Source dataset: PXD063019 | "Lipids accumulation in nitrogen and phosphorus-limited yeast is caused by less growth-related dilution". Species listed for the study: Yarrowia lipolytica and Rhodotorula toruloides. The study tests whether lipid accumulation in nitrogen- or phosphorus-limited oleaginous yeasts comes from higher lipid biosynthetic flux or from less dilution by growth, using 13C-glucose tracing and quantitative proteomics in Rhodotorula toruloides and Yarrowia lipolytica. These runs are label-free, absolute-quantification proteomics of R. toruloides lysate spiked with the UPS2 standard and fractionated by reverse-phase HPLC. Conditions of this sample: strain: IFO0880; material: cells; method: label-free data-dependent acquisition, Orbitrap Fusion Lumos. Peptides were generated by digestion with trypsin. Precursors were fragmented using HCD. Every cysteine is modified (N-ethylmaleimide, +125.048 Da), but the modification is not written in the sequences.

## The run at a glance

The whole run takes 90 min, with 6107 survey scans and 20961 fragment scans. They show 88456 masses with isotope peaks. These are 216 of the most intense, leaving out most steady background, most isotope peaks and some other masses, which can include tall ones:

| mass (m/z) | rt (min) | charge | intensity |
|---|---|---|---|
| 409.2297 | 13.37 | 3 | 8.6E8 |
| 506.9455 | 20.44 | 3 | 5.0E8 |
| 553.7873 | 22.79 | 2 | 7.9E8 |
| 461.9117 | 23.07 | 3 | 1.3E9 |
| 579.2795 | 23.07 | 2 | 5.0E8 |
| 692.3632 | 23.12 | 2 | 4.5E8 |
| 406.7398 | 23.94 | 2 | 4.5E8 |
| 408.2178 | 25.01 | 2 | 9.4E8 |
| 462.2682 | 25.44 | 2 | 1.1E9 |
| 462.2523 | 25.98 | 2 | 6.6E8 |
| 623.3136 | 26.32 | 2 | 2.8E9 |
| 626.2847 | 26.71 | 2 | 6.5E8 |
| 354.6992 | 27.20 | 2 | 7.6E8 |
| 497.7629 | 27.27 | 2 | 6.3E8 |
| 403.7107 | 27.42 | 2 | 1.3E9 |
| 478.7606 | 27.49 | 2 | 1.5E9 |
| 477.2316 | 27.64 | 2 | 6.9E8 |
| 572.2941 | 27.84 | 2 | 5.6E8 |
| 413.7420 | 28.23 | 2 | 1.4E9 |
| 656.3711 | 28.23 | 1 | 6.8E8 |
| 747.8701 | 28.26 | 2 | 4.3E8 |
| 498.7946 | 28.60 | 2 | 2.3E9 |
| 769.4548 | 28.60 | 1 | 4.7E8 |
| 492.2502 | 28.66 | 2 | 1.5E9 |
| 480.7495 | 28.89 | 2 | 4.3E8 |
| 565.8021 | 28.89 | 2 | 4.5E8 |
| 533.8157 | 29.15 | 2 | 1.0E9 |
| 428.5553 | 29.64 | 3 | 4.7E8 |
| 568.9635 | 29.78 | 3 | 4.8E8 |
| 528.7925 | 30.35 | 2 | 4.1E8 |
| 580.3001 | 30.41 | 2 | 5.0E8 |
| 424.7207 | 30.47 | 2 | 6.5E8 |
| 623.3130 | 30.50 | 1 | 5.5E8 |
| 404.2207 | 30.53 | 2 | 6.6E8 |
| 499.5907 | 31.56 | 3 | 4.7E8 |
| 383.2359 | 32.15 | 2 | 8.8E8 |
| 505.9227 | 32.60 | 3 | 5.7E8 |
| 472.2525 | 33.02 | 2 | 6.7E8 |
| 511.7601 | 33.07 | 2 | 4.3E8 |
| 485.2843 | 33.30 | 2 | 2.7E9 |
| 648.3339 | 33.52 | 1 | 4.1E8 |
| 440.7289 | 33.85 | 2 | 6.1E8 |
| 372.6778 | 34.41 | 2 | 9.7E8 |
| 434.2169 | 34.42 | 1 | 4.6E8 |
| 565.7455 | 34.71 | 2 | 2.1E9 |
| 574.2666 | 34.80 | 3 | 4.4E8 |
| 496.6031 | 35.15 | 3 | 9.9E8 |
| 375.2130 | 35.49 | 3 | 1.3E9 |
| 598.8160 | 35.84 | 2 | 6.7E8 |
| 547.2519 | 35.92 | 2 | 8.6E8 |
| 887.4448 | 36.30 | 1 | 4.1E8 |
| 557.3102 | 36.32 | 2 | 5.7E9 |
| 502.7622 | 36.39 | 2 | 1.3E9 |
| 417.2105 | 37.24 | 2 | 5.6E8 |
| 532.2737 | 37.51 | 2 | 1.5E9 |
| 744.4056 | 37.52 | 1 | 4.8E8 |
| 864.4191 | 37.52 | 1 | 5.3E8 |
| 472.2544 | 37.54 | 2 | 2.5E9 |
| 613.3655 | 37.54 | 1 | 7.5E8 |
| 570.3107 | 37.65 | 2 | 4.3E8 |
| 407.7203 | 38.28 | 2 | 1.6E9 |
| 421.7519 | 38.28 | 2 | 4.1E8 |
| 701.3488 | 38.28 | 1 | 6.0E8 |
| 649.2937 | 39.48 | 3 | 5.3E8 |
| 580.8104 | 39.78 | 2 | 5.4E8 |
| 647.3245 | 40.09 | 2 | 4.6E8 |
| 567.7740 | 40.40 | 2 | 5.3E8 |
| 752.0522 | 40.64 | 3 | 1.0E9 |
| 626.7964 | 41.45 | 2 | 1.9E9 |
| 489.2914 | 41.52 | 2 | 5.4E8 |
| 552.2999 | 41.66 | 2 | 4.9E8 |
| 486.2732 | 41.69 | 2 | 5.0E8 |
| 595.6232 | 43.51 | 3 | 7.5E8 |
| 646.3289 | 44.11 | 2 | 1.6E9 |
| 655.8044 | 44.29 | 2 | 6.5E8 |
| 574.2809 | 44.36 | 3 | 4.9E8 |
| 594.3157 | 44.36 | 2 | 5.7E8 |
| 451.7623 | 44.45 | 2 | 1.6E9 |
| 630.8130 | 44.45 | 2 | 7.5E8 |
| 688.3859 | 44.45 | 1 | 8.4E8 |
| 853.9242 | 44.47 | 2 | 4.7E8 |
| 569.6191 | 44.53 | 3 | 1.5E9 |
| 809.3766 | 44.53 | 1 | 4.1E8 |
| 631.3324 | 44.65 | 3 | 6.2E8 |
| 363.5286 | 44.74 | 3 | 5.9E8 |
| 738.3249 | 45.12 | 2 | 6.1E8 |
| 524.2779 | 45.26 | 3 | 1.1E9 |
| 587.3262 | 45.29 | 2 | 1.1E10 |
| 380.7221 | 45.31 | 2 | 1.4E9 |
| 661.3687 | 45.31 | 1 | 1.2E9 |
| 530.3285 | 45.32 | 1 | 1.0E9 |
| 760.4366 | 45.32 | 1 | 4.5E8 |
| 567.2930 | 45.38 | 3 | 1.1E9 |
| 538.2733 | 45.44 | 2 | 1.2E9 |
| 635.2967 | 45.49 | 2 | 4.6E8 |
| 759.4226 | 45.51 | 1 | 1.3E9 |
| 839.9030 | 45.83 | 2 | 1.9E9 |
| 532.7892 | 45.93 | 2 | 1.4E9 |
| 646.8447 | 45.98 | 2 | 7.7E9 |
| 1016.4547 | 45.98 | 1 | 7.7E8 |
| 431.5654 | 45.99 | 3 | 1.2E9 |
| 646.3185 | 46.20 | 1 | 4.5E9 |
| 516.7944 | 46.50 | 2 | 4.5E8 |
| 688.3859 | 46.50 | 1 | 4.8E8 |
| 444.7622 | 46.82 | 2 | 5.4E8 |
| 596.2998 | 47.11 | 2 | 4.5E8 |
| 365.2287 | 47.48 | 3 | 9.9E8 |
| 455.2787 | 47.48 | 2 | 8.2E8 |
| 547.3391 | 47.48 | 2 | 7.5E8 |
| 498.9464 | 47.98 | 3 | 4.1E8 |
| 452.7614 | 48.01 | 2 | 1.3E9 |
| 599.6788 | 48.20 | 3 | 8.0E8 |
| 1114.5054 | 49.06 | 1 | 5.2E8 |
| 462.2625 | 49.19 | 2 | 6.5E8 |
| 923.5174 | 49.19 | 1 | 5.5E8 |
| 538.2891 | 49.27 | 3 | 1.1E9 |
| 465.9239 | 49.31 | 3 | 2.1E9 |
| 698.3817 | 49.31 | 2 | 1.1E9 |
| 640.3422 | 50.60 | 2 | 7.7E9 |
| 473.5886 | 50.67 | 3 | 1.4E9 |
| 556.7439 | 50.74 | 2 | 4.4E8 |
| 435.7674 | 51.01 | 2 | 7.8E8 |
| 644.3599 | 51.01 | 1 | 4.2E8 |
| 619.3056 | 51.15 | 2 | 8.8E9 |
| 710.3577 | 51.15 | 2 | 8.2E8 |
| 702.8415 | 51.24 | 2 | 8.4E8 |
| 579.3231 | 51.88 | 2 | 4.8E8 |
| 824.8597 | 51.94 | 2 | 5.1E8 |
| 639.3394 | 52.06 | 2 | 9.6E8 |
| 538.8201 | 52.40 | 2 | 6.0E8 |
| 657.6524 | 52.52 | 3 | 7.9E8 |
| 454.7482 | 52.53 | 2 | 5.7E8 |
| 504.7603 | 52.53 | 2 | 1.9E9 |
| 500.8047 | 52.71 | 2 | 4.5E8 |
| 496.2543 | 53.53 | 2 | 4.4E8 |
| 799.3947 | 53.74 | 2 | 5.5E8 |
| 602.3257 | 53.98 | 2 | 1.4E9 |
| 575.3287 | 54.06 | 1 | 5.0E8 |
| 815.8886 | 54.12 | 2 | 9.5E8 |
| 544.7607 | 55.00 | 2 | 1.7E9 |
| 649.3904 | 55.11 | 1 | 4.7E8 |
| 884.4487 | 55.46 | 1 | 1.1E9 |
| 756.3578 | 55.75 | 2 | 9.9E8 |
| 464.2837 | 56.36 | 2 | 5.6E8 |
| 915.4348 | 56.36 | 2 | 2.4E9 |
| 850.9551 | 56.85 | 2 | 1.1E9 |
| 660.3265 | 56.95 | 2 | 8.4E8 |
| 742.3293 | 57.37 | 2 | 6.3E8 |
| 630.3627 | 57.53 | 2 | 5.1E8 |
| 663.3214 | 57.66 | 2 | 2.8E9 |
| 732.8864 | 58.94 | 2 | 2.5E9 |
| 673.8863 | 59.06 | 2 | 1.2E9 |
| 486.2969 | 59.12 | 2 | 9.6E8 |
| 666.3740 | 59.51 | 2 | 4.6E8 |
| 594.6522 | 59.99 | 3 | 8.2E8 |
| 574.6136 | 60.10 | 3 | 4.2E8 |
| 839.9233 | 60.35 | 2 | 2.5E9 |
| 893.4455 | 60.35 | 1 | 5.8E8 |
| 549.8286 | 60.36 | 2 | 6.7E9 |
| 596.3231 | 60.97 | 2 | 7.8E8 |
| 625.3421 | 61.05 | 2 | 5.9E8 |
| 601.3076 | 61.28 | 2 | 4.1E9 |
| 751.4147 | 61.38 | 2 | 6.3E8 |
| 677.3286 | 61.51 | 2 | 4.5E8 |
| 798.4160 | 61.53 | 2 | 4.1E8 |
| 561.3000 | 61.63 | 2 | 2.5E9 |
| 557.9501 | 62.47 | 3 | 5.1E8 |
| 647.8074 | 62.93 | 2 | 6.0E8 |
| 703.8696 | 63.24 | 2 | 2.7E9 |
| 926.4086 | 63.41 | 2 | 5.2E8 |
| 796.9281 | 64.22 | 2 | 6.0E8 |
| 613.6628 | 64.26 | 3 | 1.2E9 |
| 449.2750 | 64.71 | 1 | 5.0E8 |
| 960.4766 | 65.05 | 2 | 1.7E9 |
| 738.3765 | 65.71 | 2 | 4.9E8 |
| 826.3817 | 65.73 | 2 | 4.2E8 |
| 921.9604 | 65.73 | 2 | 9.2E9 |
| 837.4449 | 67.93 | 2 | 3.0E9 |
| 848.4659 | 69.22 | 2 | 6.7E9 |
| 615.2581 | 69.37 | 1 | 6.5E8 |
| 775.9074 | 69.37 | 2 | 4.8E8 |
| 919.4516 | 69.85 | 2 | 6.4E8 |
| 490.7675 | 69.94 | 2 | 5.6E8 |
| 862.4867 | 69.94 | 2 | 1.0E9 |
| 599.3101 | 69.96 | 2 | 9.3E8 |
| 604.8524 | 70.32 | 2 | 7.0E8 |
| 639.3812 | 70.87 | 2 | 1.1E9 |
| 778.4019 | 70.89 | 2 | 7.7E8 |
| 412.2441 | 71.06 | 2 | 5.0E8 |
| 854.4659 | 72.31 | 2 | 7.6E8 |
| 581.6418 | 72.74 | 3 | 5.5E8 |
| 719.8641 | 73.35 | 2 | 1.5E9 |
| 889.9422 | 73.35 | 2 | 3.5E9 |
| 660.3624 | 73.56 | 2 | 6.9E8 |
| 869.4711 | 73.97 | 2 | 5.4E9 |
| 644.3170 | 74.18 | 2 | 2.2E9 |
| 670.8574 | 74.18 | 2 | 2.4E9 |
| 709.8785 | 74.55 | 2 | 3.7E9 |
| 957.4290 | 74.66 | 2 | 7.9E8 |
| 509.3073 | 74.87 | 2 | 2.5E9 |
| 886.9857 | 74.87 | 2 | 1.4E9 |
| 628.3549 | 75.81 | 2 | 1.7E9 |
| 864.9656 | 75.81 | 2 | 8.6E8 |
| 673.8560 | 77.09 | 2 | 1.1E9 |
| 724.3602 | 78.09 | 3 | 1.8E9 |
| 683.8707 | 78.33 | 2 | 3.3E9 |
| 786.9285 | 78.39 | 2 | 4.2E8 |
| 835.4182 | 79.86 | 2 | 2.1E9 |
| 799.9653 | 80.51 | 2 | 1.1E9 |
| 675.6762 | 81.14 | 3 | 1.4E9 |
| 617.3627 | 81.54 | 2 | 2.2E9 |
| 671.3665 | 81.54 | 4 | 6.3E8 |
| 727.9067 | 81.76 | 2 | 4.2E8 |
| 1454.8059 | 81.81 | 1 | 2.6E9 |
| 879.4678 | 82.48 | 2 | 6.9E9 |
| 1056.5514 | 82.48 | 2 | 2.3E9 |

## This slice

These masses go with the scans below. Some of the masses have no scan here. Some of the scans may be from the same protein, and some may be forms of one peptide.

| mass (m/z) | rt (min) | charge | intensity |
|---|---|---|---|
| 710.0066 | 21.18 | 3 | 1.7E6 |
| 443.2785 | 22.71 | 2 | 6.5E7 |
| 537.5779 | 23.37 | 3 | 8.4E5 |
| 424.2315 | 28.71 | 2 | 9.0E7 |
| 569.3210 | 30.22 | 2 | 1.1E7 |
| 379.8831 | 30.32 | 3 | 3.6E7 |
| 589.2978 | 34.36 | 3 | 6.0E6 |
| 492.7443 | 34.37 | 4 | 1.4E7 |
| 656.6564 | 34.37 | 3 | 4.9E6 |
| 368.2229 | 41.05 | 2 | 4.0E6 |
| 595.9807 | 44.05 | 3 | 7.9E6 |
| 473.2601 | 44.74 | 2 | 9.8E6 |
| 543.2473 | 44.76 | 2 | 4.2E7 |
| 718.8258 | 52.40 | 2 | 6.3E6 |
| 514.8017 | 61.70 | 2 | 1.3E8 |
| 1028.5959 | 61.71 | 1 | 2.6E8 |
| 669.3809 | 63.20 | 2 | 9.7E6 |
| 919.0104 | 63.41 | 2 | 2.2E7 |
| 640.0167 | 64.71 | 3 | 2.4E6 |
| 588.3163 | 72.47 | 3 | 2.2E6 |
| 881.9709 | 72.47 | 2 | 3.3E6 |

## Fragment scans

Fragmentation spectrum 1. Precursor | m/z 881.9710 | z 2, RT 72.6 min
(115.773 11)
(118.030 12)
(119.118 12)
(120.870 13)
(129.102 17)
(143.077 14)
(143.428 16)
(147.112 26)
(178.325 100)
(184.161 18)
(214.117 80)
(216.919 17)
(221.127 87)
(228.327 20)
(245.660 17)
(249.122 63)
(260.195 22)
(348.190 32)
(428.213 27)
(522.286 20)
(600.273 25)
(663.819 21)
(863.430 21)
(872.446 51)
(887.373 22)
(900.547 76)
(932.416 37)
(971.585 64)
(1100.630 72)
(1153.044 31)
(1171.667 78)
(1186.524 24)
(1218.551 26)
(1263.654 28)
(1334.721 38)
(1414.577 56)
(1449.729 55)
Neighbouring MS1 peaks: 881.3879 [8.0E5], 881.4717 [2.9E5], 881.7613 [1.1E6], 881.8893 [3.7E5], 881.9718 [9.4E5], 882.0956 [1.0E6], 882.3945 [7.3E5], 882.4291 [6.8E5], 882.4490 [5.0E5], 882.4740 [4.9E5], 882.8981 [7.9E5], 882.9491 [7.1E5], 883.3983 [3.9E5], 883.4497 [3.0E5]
Proposed peptide: VNVDYAEAGQAVTLALK isolated at M+1, probability 99%
Source protein: BY PROTMAP: gi|647397375|emb|CDR40351.1| RHTO0S05e02124g1_1 [Rhodosporidium toruloides] (FGENESH: predicted gene_6.452, A0A0K3CD51)
Peak identities: 214.117 is b2, 1171.667 is y12, 900.547 is y9, 1100.630 is y11, 971.585 is y10, 1449.729 is y14, 1334.721 is y13, 428.213 is b4, 147.112 is y1, 260.195 is y2, 129.102 is y1-H2O

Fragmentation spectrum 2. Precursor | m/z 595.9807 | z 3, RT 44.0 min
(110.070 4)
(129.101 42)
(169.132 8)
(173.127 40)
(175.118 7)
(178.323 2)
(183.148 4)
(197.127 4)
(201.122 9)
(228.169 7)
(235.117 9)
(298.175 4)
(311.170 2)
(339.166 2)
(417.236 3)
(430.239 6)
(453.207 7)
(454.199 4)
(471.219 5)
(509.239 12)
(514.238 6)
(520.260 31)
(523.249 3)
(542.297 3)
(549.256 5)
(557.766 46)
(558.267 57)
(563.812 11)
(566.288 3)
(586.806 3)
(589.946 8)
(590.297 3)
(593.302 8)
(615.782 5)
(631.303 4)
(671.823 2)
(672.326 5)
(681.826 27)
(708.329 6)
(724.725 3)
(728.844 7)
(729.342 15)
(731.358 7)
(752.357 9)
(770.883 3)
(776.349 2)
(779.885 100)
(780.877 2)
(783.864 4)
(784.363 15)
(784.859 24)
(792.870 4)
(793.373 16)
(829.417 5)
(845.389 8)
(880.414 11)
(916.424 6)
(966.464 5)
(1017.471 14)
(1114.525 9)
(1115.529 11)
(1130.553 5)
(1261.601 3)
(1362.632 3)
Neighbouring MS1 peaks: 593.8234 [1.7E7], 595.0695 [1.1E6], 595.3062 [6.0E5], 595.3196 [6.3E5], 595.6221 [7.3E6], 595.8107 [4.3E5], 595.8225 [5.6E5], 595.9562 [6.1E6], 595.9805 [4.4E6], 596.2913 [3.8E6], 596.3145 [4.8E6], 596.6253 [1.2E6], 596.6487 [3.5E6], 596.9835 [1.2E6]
Proposed peptide: KVPVTMLTAHDYPSAR, probability 99%
Source protein: 3-methyl-2-oxobutanoate hydroxymethyltransferase (FGENESH: predicted gene_1.69, A0A0K3C5U5)
Peak identities: 779.885 is y14^2+, 520.260 is y14^3+, 681.826 is y12^2+, 1017.471 is y9, 509.239 is y9^2+, 593.302 is y5, 845.389 is y7, 731.358 is y13^2+, 175.118 is y1, 228.169 is b2, 916.424 is y8, 708.329 is y6, 430.239 is y4, 829.417 is y15^2+, 1130.553 is y10, 631.303 is y11^2+, 110.070 is immonium H, 298.175 is internal-PVT, 542.297 is internal-PVTML, 1362.632 is y12, 590.297 is p-NH3^3+, 1261.601 is y11
Likely interfering peptide: SLQNLDPHQGEYIDR, 3+, precursor 595.62. Ions: 201.122 is b2, 566.288 is y4, 752.357 is y6, 880.414 is y7, 1114.525 is y9

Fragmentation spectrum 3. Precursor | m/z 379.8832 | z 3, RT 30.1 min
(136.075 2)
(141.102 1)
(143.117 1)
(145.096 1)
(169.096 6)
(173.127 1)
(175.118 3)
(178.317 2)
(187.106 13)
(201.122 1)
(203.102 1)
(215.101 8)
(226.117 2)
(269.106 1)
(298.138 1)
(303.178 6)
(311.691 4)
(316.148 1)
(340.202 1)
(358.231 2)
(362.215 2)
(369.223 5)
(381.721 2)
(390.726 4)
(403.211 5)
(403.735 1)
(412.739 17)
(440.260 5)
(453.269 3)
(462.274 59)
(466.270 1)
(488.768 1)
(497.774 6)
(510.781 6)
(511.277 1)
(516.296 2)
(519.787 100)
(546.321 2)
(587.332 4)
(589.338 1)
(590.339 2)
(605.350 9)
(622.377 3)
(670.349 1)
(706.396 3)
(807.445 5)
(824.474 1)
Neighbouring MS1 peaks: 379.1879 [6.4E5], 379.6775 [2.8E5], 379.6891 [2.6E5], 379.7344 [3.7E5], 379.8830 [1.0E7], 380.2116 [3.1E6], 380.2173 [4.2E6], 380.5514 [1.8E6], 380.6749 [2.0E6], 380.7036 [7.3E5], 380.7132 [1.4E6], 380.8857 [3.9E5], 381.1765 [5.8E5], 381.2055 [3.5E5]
Proposed peptide: VDVTTPRPPR, probability 99%
Source protein: BY PROTMAP: gi|472580369|gb|EMS18176.1| single-stranded DNA binding protein [Rhodosporidium toruloides NP11] gi|647402897|emb|CDR49083.1| RHTO0S23e00276g1_1 [Rhodosporidium toruloides] (FGENESH: predicted gene_5.184, A0A0K3CD13)
Peak identities: 519.787 is y9^2+, 462.274 is y8^2+, 412.739 is y7^2+, 187.106 is a2, 605.350 is y5-NH3, 215.101 is b2, 510.781 is y9-H2O^2+, 303.178 is y5-NH3^2+, 807.445 is y7-NH3, 369.223 is y3, 311.691 is y5^2+, 175.118 is y1, 622.377 is y5, 453.269 is y8-H2O^2+, 706.396 is y6-NH3, 362.215 is y6^2+, 201.122 is internal-VT, 316.148 is internal-DVT, 298.138 is internal-DVT-H2O, 824.474 is y7, 511.277 is y9-NH3^2+, 173.127 is internal-VT-CO, 203.102 is internal-TT, 403.735 is y7-H2O^2+

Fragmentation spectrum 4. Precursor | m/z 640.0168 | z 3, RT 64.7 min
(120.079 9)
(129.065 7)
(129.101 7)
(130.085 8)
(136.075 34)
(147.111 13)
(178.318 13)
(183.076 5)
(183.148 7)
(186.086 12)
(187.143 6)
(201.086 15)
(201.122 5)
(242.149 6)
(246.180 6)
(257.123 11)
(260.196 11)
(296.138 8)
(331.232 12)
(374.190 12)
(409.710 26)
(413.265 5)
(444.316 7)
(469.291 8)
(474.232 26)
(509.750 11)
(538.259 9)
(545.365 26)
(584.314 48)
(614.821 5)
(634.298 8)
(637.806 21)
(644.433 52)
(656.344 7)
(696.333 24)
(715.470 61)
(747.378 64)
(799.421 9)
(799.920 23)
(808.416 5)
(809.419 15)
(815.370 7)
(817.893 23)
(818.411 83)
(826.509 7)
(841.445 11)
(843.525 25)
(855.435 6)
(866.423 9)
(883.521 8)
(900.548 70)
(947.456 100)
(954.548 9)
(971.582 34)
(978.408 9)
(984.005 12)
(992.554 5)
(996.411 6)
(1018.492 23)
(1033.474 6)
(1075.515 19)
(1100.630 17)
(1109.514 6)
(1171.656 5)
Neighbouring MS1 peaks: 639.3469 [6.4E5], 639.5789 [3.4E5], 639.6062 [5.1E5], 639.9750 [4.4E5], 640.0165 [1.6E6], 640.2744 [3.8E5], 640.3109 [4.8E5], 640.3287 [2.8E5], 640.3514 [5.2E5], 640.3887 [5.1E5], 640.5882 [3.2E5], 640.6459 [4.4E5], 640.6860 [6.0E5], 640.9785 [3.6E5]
Proposed peptide: RVNVDYAEAGQAVTLALK, probability 99%
Source protein: BY PROTMAP: gi|647397375|emb|CDR40351.1| RHTO0S05e02124g1_1 [Rhodosporidium toruloides] (FGENESH: predicted gene_6.452, A0A0K3CD51)
Peak identities: 947.456 is b8, 818.411 is b7, 900.548 is y9, 747.378 is b6, 715.470 is y7, 644.433 is y6, 584.314 is b5, 136.075 is immonium Y, 971.582 is y10, 409.710 is b7^2+, 545.365 is y5, 474.232 is b8^2+, 843.525 is y8, 1018.492 is b9, 637.806 is b12^2+, 1075.515 is b10, 1100.630 is y11, 201.086 is internal-AE, 147.111 is y1, 374.190 is b6^2+, 331.232 is y3, 186.086 is internal-GQ, 260.196 is y2, 509.750 is b9^2+, 257.123 is internal-AGQ, 538.259 is b10^2+, 120.079 is b2-NH3^2+, 954.548 is y10-NH3, 883.521 is y9-NH3, 130.085 is y1-NH3, 469.291 is b4, 444.316 is y4, 129.101 is y1-H2O, 826.509 is y8-NH3, 129.065 is internal-AG, 1171.656 is y12, 413.265 is y8-H2O^2+, 183.076 is internal-AE-H2O, 201.122 is internal-VT

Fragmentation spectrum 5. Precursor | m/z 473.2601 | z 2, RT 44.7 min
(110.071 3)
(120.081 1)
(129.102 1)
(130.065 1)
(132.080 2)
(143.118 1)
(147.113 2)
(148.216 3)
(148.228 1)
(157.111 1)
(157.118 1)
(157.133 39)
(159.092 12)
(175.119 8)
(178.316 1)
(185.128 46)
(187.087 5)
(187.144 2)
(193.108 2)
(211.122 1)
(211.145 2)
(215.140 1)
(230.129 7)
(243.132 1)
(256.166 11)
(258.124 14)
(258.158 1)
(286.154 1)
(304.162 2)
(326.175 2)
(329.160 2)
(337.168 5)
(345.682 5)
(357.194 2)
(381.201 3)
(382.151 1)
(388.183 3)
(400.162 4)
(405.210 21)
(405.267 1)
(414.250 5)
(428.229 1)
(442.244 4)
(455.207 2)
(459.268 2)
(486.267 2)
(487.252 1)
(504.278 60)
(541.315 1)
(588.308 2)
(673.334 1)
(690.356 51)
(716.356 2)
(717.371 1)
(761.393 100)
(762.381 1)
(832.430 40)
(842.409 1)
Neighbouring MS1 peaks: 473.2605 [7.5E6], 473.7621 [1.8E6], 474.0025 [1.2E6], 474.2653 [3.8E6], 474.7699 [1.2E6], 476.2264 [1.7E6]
Proposed peptide: LAAWVTER, probability 99%
Source protein: 3-methyl-2-oxobutanoate hydroxymethyltransferase (FGENESH: predicted gene_1.69, A0A0K3C5U5)
Peak identities: 761.393 is y6, 504.278 is y4, 690.356 is y5, 185.128 is b2, 832.430 is y7, 157.133 is a2, 405.210 is y3, 258.124 is internal-AW, 159.092 is immonium W, 256.166 is b3, 175.119 is y1, 230.129 is internal-AW-CO, 337.168 is y5-NH3^2+, 414.250 is a4, 345.682 is y5^2+, 442.244 is b4, 381.201 is y6^2+, 388.183 is y3-NH3, 304.162 is y2, 329.160 is internal-AAW, 357.194 is internal-AWV, 486.267 is y4-H2O, 428.229 is internal-AAWV, 673.334 is y5-NH3, 541.315 is b5, 487.252 is y4-NH3, 286.154 is y2-H2O

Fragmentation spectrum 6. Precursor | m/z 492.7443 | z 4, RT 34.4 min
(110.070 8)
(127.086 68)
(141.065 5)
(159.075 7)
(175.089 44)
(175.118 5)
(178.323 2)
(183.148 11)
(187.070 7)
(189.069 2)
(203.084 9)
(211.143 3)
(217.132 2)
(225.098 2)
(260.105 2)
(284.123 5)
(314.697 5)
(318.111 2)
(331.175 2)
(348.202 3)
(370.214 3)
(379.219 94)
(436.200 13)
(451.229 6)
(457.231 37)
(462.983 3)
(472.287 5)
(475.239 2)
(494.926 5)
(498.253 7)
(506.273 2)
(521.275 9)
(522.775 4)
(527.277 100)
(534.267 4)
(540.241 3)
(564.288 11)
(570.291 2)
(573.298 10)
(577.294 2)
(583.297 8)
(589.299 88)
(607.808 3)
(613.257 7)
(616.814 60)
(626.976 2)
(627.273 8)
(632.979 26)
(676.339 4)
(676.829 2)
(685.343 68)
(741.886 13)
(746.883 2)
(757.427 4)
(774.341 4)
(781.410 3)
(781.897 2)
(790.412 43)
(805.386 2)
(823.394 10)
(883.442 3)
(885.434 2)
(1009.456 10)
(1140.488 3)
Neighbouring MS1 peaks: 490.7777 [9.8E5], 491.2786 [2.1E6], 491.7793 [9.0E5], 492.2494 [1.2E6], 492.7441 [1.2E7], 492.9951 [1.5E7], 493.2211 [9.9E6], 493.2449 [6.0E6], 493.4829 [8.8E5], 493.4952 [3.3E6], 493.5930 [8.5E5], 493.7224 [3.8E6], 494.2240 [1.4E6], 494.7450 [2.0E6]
Proposed peptide: AMGEPIHSTTADERPSLR, probability 99%
Source protein: BY PROTMAP: gi|647397375|emb|CDR40351.1| RHTO0S05e02124g1_1 [Rhodosporidium toruloides] (FGENESH: predicted gene_6.452, A0A0K3CD51)
Peak identities: 527.277 is y14^3+, 379.219 is y6^2+, 589.299 is y16^3+, 685.343 is y12^2+, 616.814 is y11^2+, 175.089 is a2, 790.412 is y14^2+, 457.231 is y12^3+, 632.979 is y17^3+, 741.886 is y13^2+, 564.288 is y10-H2O^2+, 183.148 is internal-PI-CO, 573.298 is y10^2+, 203.084 is b2, 110.070 is immonium H, 159.075 is internal-GE-CO, 187.070 is internal-GE, 472.287 is y4, 175.118 is y1, 284.123 is internal-GEP, 314.697 is y5^2+, 494.926 is y13^3+, 522.775 is y9^2+, 676.339 is y12-H2O^2+, 757.427 is y6, 211.143 is internal-PI, 348.202 is internal-PIH, 781.410 is y14-H2O^2+, 370.214 is y6-H2O^2+, 607.808 is y11-H2O^2+, 883.442 is y16^2+, 676.829 is y12-NH3^2+, 260.105 is b3, 189.069 is internal-MG, 781.897 is y14-NH3^2+, 570.291 is y15^3+, 225.098 is internal-HS, 318.111 is internal-MGE

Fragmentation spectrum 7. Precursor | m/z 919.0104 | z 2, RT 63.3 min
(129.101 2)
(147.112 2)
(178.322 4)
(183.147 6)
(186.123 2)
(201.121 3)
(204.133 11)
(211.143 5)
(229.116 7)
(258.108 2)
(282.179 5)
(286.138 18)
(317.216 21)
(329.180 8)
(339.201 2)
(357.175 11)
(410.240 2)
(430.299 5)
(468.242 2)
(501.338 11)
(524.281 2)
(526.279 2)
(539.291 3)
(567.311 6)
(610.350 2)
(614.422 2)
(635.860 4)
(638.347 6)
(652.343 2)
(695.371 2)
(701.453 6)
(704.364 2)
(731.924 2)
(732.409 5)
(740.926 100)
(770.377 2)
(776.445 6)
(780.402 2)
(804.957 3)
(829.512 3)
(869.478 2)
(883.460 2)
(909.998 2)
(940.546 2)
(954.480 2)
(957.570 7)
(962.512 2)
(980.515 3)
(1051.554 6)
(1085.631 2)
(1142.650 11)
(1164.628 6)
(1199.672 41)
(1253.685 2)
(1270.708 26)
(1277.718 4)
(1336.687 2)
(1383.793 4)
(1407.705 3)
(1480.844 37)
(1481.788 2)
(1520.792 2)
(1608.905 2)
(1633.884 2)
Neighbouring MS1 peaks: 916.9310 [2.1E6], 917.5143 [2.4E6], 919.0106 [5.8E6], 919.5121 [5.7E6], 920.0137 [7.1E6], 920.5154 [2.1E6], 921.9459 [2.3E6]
Proposed peptide: VEGAPLAGGQQQSIAILGK, probability 99%
Source protein: mannose-1-phosphate guanylyltransferase (Rt10032_c13g5028, A0A511KKW9)
Peak identities: 740.926 is y15^2+, 1199.672 is y12, 1480.844 is y15, 1270.708 is y13, 317.216 is y3, 286.138 is b3, 501.338 is y5, 204.133 is y2, 1142.650 is y11, 357.175 is b4, 329.180 is a4, 229.116 is b2, 957.570 is y9, 638.347 is b7, 567.311 is b6, 776.445 is y16^2+, 701.453 is y7, 183.147 is internal-PL-CO, 282.179 is internal-APL, 732.409 is y15-NH3^2+, 430.299 is y4, 211.143 is internal-PL, 1383.793 is y14, 635.860 is y13^2+, 804.957 is y17^2+, 829.512 is y8, 201.121 is a2, 1407.705 is b15, 1520.792 is b16, 614.422 is y6, 339.201 is internal-GAPL, 524.281 is internal-PLAGGQ, 610.350 is a7, 1085.631 is y10, 147.112 is y1, 1608.905 is y17, 869.478 is y18^2+, 940.546 is y9-NH3, 258.108 is internal-EGA, 186.123 is y2-H2O, 129.101 is y1-H2O, 909.998 is p-H2O^2+, 731.924 is y15-H2O^2+, 1633.884 is b17, 1253.685 is y13-NH3, 695.371 is b8, 1336.687 is b14

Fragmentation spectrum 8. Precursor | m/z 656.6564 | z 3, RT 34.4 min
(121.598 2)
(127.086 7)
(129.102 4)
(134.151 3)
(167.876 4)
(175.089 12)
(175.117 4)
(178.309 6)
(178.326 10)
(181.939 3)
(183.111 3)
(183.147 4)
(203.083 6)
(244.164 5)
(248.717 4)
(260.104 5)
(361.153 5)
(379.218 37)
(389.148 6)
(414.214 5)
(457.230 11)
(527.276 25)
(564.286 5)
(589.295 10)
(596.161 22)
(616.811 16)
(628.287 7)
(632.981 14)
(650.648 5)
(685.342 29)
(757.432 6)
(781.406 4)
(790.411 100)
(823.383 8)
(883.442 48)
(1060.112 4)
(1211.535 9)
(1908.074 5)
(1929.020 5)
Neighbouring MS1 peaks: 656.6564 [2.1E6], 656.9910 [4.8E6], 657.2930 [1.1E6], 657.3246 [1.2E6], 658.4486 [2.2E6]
The same neutral mass as scan 6, at another charge and at about the same time. The peaks in common include scan 6's y6, y6^2+, y11^2+, y12^2+, y14^2+, y16^2+, y16^3+ and y17^3+.
Proposed peptide: AMGEPIHSTTADERPSLR, probability 90%
Source protein: BY PROTMAP: gi|647397375|emb|CDR40351.1| RHTO0S05e02124g1_1 [Rhodosporidium toruloides] (FGENESH: predicted gene_6.452, A0A0K3CD51)
Peak identities: 790.411 is y14^2+, 883.442 is y16^2+, 379.218 is y6^2+, 685.342 is y12^2+, 616.811 is y11^2+, 632.981 is y17^3+, 175.089 is a2, 589.295 is y16^3+, 1211.535 is b12, 823.383 is b8, 757.432 is y6, 389.148 is b4, 203.083 is b2, 361.153 is a4, 650.648 is p-H2O^3+, 564.286 is y10-H2O^2+, 260.104 is b3, 781.406 is y14-H2O^2+, 175.117 is y1

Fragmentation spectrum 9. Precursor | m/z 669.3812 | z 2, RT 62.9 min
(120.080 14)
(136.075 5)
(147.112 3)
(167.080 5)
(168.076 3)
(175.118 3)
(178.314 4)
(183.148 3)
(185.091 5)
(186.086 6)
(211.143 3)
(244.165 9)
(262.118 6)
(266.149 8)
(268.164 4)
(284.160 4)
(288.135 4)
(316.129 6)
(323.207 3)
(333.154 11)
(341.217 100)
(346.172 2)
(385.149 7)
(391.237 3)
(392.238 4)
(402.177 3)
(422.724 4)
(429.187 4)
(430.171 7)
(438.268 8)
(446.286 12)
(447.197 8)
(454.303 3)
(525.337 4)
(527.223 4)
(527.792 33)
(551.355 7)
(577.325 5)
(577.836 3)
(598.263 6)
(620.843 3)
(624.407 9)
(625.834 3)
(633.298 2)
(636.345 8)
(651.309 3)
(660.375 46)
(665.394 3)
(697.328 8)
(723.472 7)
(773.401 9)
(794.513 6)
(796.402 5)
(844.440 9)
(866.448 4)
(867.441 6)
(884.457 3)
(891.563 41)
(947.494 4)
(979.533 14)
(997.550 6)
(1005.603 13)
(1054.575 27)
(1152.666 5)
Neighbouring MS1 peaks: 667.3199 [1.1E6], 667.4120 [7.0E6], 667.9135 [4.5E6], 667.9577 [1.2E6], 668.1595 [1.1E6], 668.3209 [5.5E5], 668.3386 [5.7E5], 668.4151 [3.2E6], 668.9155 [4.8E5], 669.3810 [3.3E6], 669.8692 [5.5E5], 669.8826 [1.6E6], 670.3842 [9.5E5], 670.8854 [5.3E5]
Proposed peptide: QGFNPAVVAIPPK, probability 99%
Source protein: phosphogluconate dehydrogenase (NADP(+)-dependent, decarboxylating) (FGENESH: predicted gene_13.140, A0A0K3CLC4)
Peak identities: 341.217 is y3, 660.375 is p-H2O^2+, 891.563 is y9, 979.533 is b10-H2O, 120.080 is immonium F, 1005.603 is y10, 446.286 is y9^2+, 333.154 is b3, 624.407 is y6, 244.165 is y2, 447.197 is b4, 697.328 is b7-NH3, 438.268 is internal-PAVVA, 430.171 is b4-NH3, 723.472 is y7, 551.355 is internal-PAVVAI, 186.086 is b2, 794.513 is y8, 262.118 is internal-FN, 316.129 is b3-NH3, 598.263 is b6-NH3, 867.441 is b9-NH3, 997.550 is b10, 796.402 is b8-NH3, 1152.666 is y11, 429.187 is b4-H2O, 866.448 is b9-H2O, 268.164 is internal-PAV, 527.223 is b5-NH3, 525.337 is y5, 183.148 is internal-IP-CO, 454.303 is y4, 168.076 is b2-H2O, 211.143 is internal-IP, 147.112 is y1, 323.207 is y3-H2O, 884.457 is b9

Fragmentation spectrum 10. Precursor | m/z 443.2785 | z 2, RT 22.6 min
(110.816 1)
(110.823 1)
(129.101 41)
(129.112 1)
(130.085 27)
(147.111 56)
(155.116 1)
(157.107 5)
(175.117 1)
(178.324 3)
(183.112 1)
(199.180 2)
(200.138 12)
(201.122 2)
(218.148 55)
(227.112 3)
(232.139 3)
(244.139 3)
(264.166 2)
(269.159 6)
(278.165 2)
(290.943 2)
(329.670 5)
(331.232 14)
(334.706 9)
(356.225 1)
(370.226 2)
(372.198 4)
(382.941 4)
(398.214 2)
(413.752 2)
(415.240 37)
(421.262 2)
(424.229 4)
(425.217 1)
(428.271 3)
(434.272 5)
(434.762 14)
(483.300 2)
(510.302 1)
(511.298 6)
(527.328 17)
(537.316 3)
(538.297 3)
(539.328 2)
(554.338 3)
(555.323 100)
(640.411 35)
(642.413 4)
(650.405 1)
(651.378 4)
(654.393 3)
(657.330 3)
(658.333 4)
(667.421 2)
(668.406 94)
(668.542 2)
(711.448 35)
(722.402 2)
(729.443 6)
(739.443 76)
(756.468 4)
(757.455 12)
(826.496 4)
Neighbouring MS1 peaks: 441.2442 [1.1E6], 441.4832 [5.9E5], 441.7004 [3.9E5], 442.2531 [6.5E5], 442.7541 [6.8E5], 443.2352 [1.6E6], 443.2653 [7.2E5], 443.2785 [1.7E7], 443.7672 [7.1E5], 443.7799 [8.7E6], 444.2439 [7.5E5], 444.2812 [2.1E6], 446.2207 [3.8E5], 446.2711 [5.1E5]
Proposed peptide: RSPTILAK, probability 99%
Source protein: mannose-1-phosphate guanylyltransferase (Rt10032_c13g5028, A0A511KKW9)
Peak identities: 555.323 is b5, 668.406 is b6, 739.443 is b7, 147.111 is y1, 218.148 is y2, 129.101 is y1-H2O, 711.448 is a7, 640.411 is a6, 130.085 is y1-NH3, 527.328 is a5, 331.232 is y3, 434.762 is p-NH3^2+, 200.138 is y2-H2O, 334.706 is b6^2+, 729.443 is y7, 269.159 is b5-H2O^2+, 434.272 is p-H2O^2+, 424.229 is b4-H2O, 642.413 is y6, 651.378 is b6-NH3, 227.112 is b2-NH3, 244.139 is b2, 537.316 is b5-H2O, 538.297 is b5-NH3, 201.122 is y2-NH3, 278.165 is b5^2+, 370.226 is b7^2+, 356.225 is y7-H2O^2+, 425.217 is b4-NH3, 129.112 is a1

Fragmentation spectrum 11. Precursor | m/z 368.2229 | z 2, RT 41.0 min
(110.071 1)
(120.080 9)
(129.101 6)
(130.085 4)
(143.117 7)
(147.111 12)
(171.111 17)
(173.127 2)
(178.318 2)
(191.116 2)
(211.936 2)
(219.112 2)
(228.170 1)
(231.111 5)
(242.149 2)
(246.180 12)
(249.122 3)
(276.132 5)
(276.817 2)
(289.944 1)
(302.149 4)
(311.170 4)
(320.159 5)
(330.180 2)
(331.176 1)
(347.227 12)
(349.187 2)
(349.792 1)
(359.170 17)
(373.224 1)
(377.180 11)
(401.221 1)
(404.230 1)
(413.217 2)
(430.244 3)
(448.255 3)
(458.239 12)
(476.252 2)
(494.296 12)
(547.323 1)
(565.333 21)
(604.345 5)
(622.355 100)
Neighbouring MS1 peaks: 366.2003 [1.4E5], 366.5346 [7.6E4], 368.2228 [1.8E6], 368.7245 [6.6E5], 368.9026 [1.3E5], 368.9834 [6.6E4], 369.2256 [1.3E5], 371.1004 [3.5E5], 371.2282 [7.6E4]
Proposed peptide: VAAFSIK, probability 70%; else VAAFSLK, probability 5%
The I/L forms fit the peaks equally well.
Source protein: a variant or close relative of phosphogluconate dehydrogenase (NADP(+)-dependent, decarboxylating) (FGENESH: predicted gene_13.140, A0A0K3CLC4), if the peptide is right
Peak identities for the leading candidate: 565.333 is y5, 171.111 is b2, 347.227 is y3, 458.239 is b5-H2O, 147.111 is y1, 494.296 is y4, 377.180 is internal-AAFS, 120.080 is immonium F, 143.117 is a2, 129.101 is y1-H2O, 130.085 is y1-NH3, 448.255 is a5, 476.252 is b5, 242.149 is b3, 547.323 is y5-H2O

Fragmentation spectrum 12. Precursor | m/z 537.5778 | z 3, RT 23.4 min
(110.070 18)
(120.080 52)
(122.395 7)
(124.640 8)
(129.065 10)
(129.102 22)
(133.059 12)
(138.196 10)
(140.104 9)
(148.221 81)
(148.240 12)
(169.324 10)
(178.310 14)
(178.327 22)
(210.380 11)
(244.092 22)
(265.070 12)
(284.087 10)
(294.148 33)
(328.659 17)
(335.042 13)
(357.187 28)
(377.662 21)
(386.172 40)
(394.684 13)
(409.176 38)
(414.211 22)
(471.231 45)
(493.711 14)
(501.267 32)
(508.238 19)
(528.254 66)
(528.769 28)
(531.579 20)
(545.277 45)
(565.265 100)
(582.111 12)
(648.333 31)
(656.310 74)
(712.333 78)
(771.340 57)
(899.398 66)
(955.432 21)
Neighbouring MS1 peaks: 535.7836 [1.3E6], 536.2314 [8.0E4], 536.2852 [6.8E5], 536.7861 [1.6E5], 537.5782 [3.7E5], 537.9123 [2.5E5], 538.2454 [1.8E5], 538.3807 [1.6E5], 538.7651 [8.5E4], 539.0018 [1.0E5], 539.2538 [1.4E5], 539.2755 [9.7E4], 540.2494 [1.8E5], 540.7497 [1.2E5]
Proposed peptide: RAEGGGQDQFGVDM[+15.9949]K, probability 99%
Source protein: BY PROTMAP: gi|472587423|gb|EMS24922.1| protein bcp1 [Rhodosporidium toruloides NP11] gi|647401355|emb|CDR47529.1| RHTO0S14e04918g1_1 [Rhodosporidium toruloides] (FGENESH: predicted gene_2.700, A0A0K3CAV2)
Peak identities: 565.265 is y5, 712.333 is y6, 656.310 is b7, 899.398 is b9, 528.254 is b6, 771.340 is b8, 120.080 is immonium F, 471.231 is b5, 386.172 is b8^2+, 409.176 is y3, 294.148 is y2, 501.267 is y5-CH4SO, 648.333 is y6-CH4SO, 357.187 is b3, 244.092 is internal-QD, 129.102 is y1-H2O, 414.211 is b4, 377.662 is b8-NH3^2+, 531.579 is p-H2O^3+, 508.238 is y4, 328.659 is b7^2+

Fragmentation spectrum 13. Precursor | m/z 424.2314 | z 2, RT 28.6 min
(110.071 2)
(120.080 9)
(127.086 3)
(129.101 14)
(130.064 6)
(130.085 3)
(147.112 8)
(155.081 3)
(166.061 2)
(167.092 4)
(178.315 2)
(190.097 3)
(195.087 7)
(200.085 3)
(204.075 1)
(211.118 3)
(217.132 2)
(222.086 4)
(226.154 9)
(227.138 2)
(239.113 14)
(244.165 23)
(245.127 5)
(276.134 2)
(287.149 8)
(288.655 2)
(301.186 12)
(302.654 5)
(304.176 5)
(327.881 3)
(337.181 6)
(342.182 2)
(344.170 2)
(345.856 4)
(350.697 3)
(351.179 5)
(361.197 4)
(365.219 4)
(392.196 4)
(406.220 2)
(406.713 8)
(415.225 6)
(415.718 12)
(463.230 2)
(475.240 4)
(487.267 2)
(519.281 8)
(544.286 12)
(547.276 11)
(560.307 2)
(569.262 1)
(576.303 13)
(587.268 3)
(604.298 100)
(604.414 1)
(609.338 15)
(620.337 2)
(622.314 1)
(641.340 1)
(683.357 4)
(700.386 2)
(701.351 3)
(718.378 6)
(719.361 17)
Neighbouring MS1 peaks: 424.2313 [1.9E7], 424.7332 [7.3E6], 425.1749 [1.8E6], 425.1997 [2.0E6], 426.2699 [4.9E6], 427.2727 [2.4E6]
Proposed peptide: FRGWGPK, probability 99%
Source protein: phosphogluconate dehydrogenase (NADP(+)-dependent, decarboxylating) (FGENESH: predicted gene_13.140, A0A0K3CLC4)
Peak identities: 604.298 is b5, 244.165 is y2, 129.101 is y1-H2O, 576.303 is a5, 301.186 is y3, 544.286 is y5, 415.718 is p-NH3^2+, 547.276 is b4, 120.080 is immonium F, 226.154 is y2-H2O, 147.112 is y1, 519.281 is a4, 287.149 is b2-NH3, 415.225 is p-H2O^2+, 304.176 is b2, 351.179 is b6^2+, 302.654 is b5^2+, 361.197 is b3, 683.357 is y6-NH3, 701.351 is b6, 155.081 is internal-GP, 350.697 is y6^2+, 127.086 is internal-GP-CO, 130.085 is y1-NH3, 587.268 is b5-NH3, 700.386 is y6, 342.182 is y6-NH3^2+, 487.267 is y4, 227.138 is y2-NH3, 344.170 is b3-NH3

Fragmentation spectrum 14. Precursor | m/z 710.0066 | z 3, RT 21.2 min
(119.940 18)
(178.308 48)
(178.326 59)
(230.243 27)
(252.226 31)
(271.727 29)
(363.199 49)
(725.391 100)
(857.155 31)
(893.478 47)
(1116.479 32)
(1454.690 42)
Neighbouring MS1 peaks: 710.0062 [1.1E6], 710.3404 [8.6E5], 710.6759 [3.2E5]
Proposed peptide: RSTAASQGM[+15.9949]DVDPAPPQQQK, probability 60%
Source protein: BY PROTMAP: gi|472587423|gb|EMS24922.1| protein bcp1 [Rhodosporidium toruloides NP11] gi|647401355|emb|CDR47529.1| RHTO0S14e04918g1_1 [Rhodosporidium toruloides] (FGENESH: predicted gene_2.700, A0A0K3CAV2), if the peptide is right
Peak identities: 725.391 is y6, 363.199 is y6^2+, 893.478 is y8

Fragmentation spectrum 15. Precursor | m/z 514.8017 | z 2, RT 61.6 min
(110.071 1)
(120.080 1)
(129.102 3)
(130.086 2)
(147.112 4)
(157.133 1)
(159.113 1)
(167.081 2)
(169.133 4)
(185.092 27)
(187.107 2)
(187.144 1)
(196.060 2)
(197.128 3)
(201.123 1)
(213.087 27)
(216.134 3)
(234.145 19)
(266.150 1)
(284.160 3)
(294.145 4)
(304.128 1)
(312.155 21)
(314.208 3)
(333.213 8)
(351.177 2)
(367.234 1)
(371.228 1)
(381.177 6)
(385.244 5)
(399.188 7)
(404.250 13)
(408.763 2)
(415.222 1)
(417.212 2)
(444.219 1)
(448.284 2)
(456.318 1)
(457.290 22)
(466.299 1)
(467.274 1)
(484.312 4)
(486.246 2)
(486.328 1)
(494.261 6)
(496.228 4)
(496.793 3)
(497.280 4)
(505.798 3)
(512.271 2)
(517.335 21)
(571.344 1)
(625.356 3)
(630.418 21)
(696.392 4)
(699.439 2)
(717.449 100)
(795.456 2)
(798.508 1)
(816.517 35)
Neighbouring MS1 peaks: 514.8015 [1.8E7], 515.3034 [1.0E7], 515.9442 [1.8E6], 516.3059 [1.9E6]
Proposed peptide: DPVSLLAVSK, probability 99%
Source protein: phosphogluconate dehydrogenase (NADP(+)-dependent, decarboxylating) (FGENESH: predicted gene_13.140, A0A0K3CLC4)
Peak identities: 717.449 is y7, 816.517 is y8, 185.092 is a2, 213.087 is b2, 457.290 is y9^2+, 630.418 is y6, 312.155 is b3, 517.335 is y5, 234.145 is y2, 404.250 is y4, 333.213 is y3, 399.188 is b4, 381.177 is b4-H2O, 494.261 is b5-H2O, 385.244 is internal-SLLA, 169.133 is internal-PV-CO, 147.112 is y1, 696.392 is b7, 294.145 is b3-H2O, 284.160 is a3, 197.128 is internal-PV, 129.102 is y1-H2O, 625.356 is b6, 216.134 is y2-H2O, 505.798 is p-H2O^2+, 314.208 is internal-SLL, 448.284 is y9-H2O^2+, 699.439 is y7-H2O, 187.107 is internal-VS, 408.763 is y8^2+, 512.271 is b5, 795.456 is b8, 130.086 is y1-NH3, 371.228 is internal-LAVS, 201.123 is internal-SL, 159.113 is internal-VS-CO, 798.508 is y8-H2O

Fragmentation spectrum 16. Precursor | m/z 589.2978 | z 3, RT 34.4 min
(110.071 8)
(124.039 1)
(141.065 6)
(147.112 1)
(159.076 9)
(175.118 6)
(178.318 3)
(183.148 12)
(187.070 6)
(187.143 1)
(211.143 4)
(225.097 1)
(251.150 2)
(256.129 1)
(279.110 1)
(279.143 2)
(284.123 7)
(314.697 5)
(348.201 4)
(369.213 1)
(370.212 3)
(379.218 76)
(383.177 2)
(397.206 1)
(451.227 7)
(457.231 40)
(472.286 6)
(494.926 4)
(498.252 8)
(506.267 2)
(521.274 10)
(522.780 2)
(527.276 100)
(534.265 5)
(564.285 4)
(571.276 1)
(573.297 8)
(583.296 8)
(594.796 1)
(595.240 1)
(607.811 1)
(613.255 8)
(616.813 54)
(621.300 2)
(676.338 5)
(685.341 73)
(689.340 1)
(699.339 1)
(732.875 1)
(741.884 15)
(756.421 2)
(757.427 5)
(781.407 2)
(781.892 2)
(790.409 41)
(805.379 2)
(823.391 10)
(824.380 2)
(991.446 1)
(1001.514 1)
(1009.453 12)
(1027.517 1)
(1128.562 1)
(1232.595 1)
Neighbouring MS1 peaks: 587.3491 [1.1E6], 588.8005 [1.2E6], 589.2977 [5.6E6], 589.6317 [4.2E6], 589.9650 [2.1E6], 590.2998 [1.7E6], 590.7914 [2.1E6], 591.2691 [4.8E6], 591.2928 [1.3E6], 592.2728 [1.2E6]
Against scan 8, this peptide measures about 202.08 Da lighter. The two peak together, so the shorter may have broken off the longer in the ion source. The peaks in common include scan 8's y1, y6, y6^2+, y11^2+, y12^2+ and y14^2+. Moved by the same mass: scan 8's b4 to 187.070 (b2 here), b8 to 621.300 (b6 here), b12 to 1009.453 (b10 here).
Proposed peptide: GEPIHSTTADERPSLR, probability 99%
Source protein: BY PROTMAP: gi|647397375|emb|CDR40351.1| RHTO0S05e02124g1_1 [Rhodosporidium toruloides] (FGENESH: predicted gene_6.452, A0A0K3CD51)
Peak identities: 527.276 is y14^3+, 379.218 is y6^2+, 685.341 is y12^2+, 616.813 is y11^2+, 790.409 is y14^2+, 741.884 is y13^2+, 183.148 is internal-PI-CO, 1009.453 is b10, 823.391 is b8, 159.076 is a2, 573.297 is y10^2+, 583.296 is p-H2O^3+, 110.071 is immonium H, 284.123 is b3, 187.070 is b2, 472.286 is y4, 175.118 is y1, 757.427 is y6, 314.697 is y5^2+, 534.265 is b5, 676.338 is y12-H2O^2+, 494.926 is y13^3+, 211.143 is internal-PI, 348.201 is internal-PIH, 370.212 is y6-H2O^2+, 506.267 is a5, 781.892 is y14-NH3^2+, 805.379 is b8-H2O, 251.150 is internal-IH, 621.300 is b6, 781.407 is y14-H2O^2+, 369.213 is a4, 607.811 is y11-H2O^2+, 991.446 is b10-H2O, 1027.517 is y9-NH3, 732.875 is y13-H2O^2+, 225.097 is internal-HS, 397.206 is b4, 1128.562 is y10-NH3, 256.129 is a3

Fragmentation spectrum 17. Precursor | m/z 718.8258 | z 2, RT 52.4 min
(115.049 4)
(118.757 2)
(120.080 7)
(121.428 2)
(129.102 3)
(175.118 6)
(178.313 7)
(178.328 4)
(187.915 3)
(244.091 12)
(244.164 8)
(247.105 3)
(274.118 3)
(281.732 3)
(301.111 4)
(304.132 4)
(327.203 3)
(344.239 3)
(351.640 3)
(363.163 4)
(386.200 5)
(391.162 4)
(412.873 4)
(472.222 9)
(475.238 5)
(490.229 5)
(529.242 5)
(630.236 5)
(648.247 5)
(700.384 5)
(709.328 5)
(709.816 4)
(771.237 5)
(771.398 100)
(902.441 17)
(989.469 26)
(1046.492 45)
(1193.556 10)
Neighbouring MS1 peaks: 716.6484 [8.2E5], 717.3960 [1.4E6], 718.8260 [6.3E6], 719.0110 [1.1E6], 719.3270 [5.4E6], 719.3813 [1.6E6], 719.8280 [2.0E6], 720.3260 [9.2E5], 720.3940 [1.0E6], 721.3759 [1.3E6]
Proposed peptide: GGEFGSMPEELQR, probability 99%
Source protein: Uncharacterized protein (AAT19DRAFT_12807, A0A2T0ACQ0)
Peak identities: 771.398 is y6, 1046.492 is y9, 989.469 is y8, 902.441 is y7, 244.091 is b3, 1193.556 is y10, 120.080 is immonium F, 175.118 is y1, 648.247 is b7-H2O, 386.200 is y6^2+, 391.162 is b4, 709.816 is p-H2O^2+, 115.049 is b2, 363.163 is a4

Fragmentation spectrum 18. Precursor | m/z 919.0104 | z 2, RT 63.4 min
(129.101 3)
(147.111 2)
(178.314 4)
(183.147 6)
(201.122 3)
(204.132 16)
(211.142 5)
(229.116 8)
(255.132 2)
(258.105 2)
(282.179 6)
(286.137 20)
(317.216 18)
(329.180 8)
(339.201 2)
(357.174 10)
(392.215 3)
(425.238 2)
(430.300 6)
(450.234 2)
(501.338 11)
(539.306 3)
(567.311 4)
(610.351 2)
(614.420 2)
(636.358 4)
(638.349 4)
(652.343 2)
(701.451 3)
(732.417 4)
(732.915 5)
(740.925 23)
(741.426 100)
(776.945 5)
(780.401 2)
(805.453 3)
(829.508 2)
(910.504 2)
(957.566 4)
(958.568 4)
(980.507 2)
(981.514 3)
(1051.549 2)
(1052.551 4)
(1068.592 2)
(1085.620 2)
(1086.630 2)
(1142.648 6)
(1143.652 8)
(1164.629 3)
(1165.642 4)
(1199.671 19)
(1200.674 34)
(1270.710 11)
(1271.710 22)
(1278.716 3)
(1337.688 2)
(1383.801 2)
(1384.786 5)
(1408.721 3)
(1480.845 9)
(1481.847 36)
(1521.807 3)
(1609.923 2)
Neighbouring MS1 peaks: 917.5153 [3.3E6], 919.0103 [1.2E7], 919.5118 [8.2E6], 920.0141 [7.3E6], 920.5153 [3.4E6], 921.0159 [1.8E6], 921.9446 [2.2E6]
The same precursor as scan 7 and at about the same time. The peaks in common include scan 7's y9, y10, y11, y12, y13, y14, y15 and y15^2+.
Proposed peptide: VEGAPLAGGQQQSIAILGK, probability 99%
Source protein: mannose-1-phosphate guanylyltransferase (Rt10032_c13g5028, A0A511KKW9)
Peak identities: 740.925 is y15^2+, 286.137 is b3, 1199.671 is y12, 317.216 is y3, 204.132 is y2, 1270.710 is y13, 501.338 is y5, 357.174 is b4, 1480.845 is y15, 329.180 is a4, 1143.652 is y11 13C, 229.116 is b2, 282.179 is internal-APL, 430.300 is y4, 1142.648 is y11, 732.915 is y15-NH3^2+ 13C, 567.311 is b6, 638.349 is b7, 958.568 is y9 13C, 957.566 is y9, 732.417 is y15-NH3^2+, 701.451 is y7, 201.122 is a2, 129.101 is y1-H2O, 1086.630 is y10 13C, 147.111 is y1, 910.504 is p-NH3^2+, 258.105 is internal-EGA, 339.201 is internal-GAPL, 610.351 is a7, 614.420 is y6, 829.508 is y8, 1085.620 is y10, 1068.592 is y10-NH3, 1383.801 is y14

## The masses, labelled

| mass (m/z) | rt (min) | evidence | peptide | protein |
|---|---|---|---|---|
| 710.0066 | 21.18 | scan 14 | RSTAASQGM[+15.9949]DVDPAPPQQQK (uncertain) | BY PROTMAP: gi|472587423|gb|EMS24922.1| protein bcp1 [Rhodosporidium toruloides NP11] gi|647401355|emb|CDR47529.1| RHTO0S14e04918g1_1 [Rhodosporidium toruloides] (A0A0K3CAV2), if the peptide is right |
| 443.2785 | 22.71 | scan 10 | RSPTILAK | mannose-1-phosphate guanylyltransferase (A0A511KKW9) |
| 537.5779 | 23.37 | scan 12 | RAEGGGQDQFGVDM[+15.9949]K | BY PROTMAP: gi|472587423|gb|EMS24922.1| protein bcp1 [Rhodosporidium toruloides NP11] gi|647401355|emb|CDR47529.1| RHTO0S14e04918g1_1 [Rhodosporidium toruloides] (A0A0K3CAV2) |
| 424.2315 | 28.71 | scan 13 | FRGWGPK | phosphogluconate dehydrogenase (NADP(+)-dependent, decarboxylating) (A0A0K3CLC4) |
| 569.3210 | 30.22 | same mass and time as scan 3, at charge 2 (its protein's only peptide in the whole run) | VDVTTPRPPR | BY PROTMAP: gi|472580369|gb|EMS18176.1| single-stranded DNA binding protein [Rhodosporidium toruloides NP11] gi|647402897|emb|CDR49083.1| RHTO0S23e00276g1_1 [Rhodosporidium toruloides] (A0A0K3CD13) (rests on one peptide) |
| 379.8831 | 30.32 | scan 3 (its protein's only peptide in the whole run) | VDVTTPRPPR | BY PROTMAP: gi|472580369|gb|EMS18176.1| single-stranded DNA binding protein [Rhodosporidium toruloides NP11] gi|647402897|emb|CDR49083.1| RHTO0S23e00276g1_1 [Rhodosporidium toruloides] (A0A0K3CD13) (rests on one peptide) |
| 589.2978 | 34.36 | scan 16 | GEPIHSTTADERPSLR | BY PROTMAP: gi|647397375|emb|CDR40351.1| RHTO0S05e02124g1_1 [Rhodosporidium toruloides] (A0A0K3CD51) |
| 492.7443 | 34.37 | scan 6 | AMGEPIHSTTADERPSLR | BY PROTMAP: gi|647397375|emb|CDR40351.1| RHTO0S05e02124g1_1 [Rhodosporidium toruloides] (A0A0K3CD51) |
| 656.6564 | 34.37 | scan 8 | AMGEPIHSTTADERPSLR | BY PROTMAP: gi|647397375|emb|CDR40351.1| RHTO0S05e02124g1_1 [Rhodosporidium toruloides] (A0A0K3CD51) |
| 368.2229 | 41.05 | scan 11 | VAAFSIK (uncertain) | a variant or close relative of phosphogluconate dehydrogenase (NADP(+)-dependent, decarboxylating) (A0A0K3CLC4), if the peptide is right |
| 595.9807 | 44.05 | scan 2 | KVPVTMLTAHDYPSAR | 3-methyl-2-oxobutanoate hydroxymethyltransferase (A0A0K3C5U5) |
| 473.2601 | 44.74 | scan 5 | LAAWVTER | 3-methyl-2-oxobutanoate hydroxymethyltransferase (A0A0K3C5U5) |
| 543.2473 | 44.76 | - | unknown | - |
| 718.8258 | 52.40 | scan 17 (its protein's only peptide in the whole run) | GGEFGSMPEELQR | Uncharacterized protein (A0A2T0ACQ0) (rests on one peptide) |
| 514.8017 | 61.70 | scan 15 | DPVSLLAVSK | phosphogluconate dehydrogenase (NADP(+)-dependent, decarboxylating) (A0A0K3CLC4) |
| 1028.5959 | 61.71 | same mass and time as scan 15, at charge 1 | DPVSLLAVSK | phosphogluconate dehydrogenase (NADP(+)-dependent, decarboxylating) (A0A0K3CLC4) |
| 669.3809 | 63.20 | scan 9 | QGFNPAVVAIPPK | phosphogluconate dehydrogenase (NADP(+)-dependent, decarboxylating) (A0A0K3CLC4) |
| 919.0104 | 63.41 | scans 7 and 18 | VEGAPLAGGQQQSIAILGK | mannose-1-phosphate guanylyltransferase (A0A511KKW9) |
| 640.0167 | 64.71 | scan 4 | RVNVDYAEAGQAVTLALK | BY PROTMAP: gi|647397375|emb|CDR40351.1| RHTO0S05e02124g1_1 [Rhodosporidium toruloides] (A0A0K3CD51) |
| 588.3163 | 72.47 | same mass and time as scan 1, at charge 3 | VNVDYAEAGQAVTLALK isolated at M+1 | BY PROTMAP: gi|647397375|emb|CDR40351.1| RHTO0S05e02124g1_1 [Rhodosporidium toruloides] (A0A0K3CD51) |
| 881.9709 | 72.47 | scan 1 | VNVDYAEAGQAVTLALK isolated at M+1 | BY PROTMAP: gi|647397375|emb|CDR40351.1| RHTO0S05e02124g1_1 [Rhodosporidium toruloides] (A0A0K3CD51) |

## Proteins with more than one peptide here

- Scans 1, 4, 6, 8 and 16: 4 peptides of BY PROTMAP: gi|647397375|emb|CDR40351.1| RHTO0S05e02124g1_1 [Rhodosporidium toruloides] (FGENESH: predicted gene_6.452, A0A0K3CD51). These scans cover residues 9-26 and 517-534 of its 656 residues.
- Scans 2 and 5: 2 peptides of 3-methyl-2-oxobutanoate hydroxymethyltransferase (FGENESH: predicted gene_1.69, A0A0K3C5U5). These scans cover residues 126-141 and 322-329 of its 425 residues.
- Scans 7, 10 and 18: 2 peptides of mannose-1-phosphate guanylyltransferase (Rt10032_c13g5028, A0A511KKW9). These scans cover residues 686-693 and 776-794 of its 825 residues.
- Scans 9, 13 and 15: 3 peptides of phosphogluconate dehydrogenase (NADP(+)-dependent, decarboxylating) (FGENESH: predicted gene_13.140, A0A0K3CLC4). These scans cover residues 481-490, 536-548 and 553-559 of its 568 residues. Scan 11 may belong here too.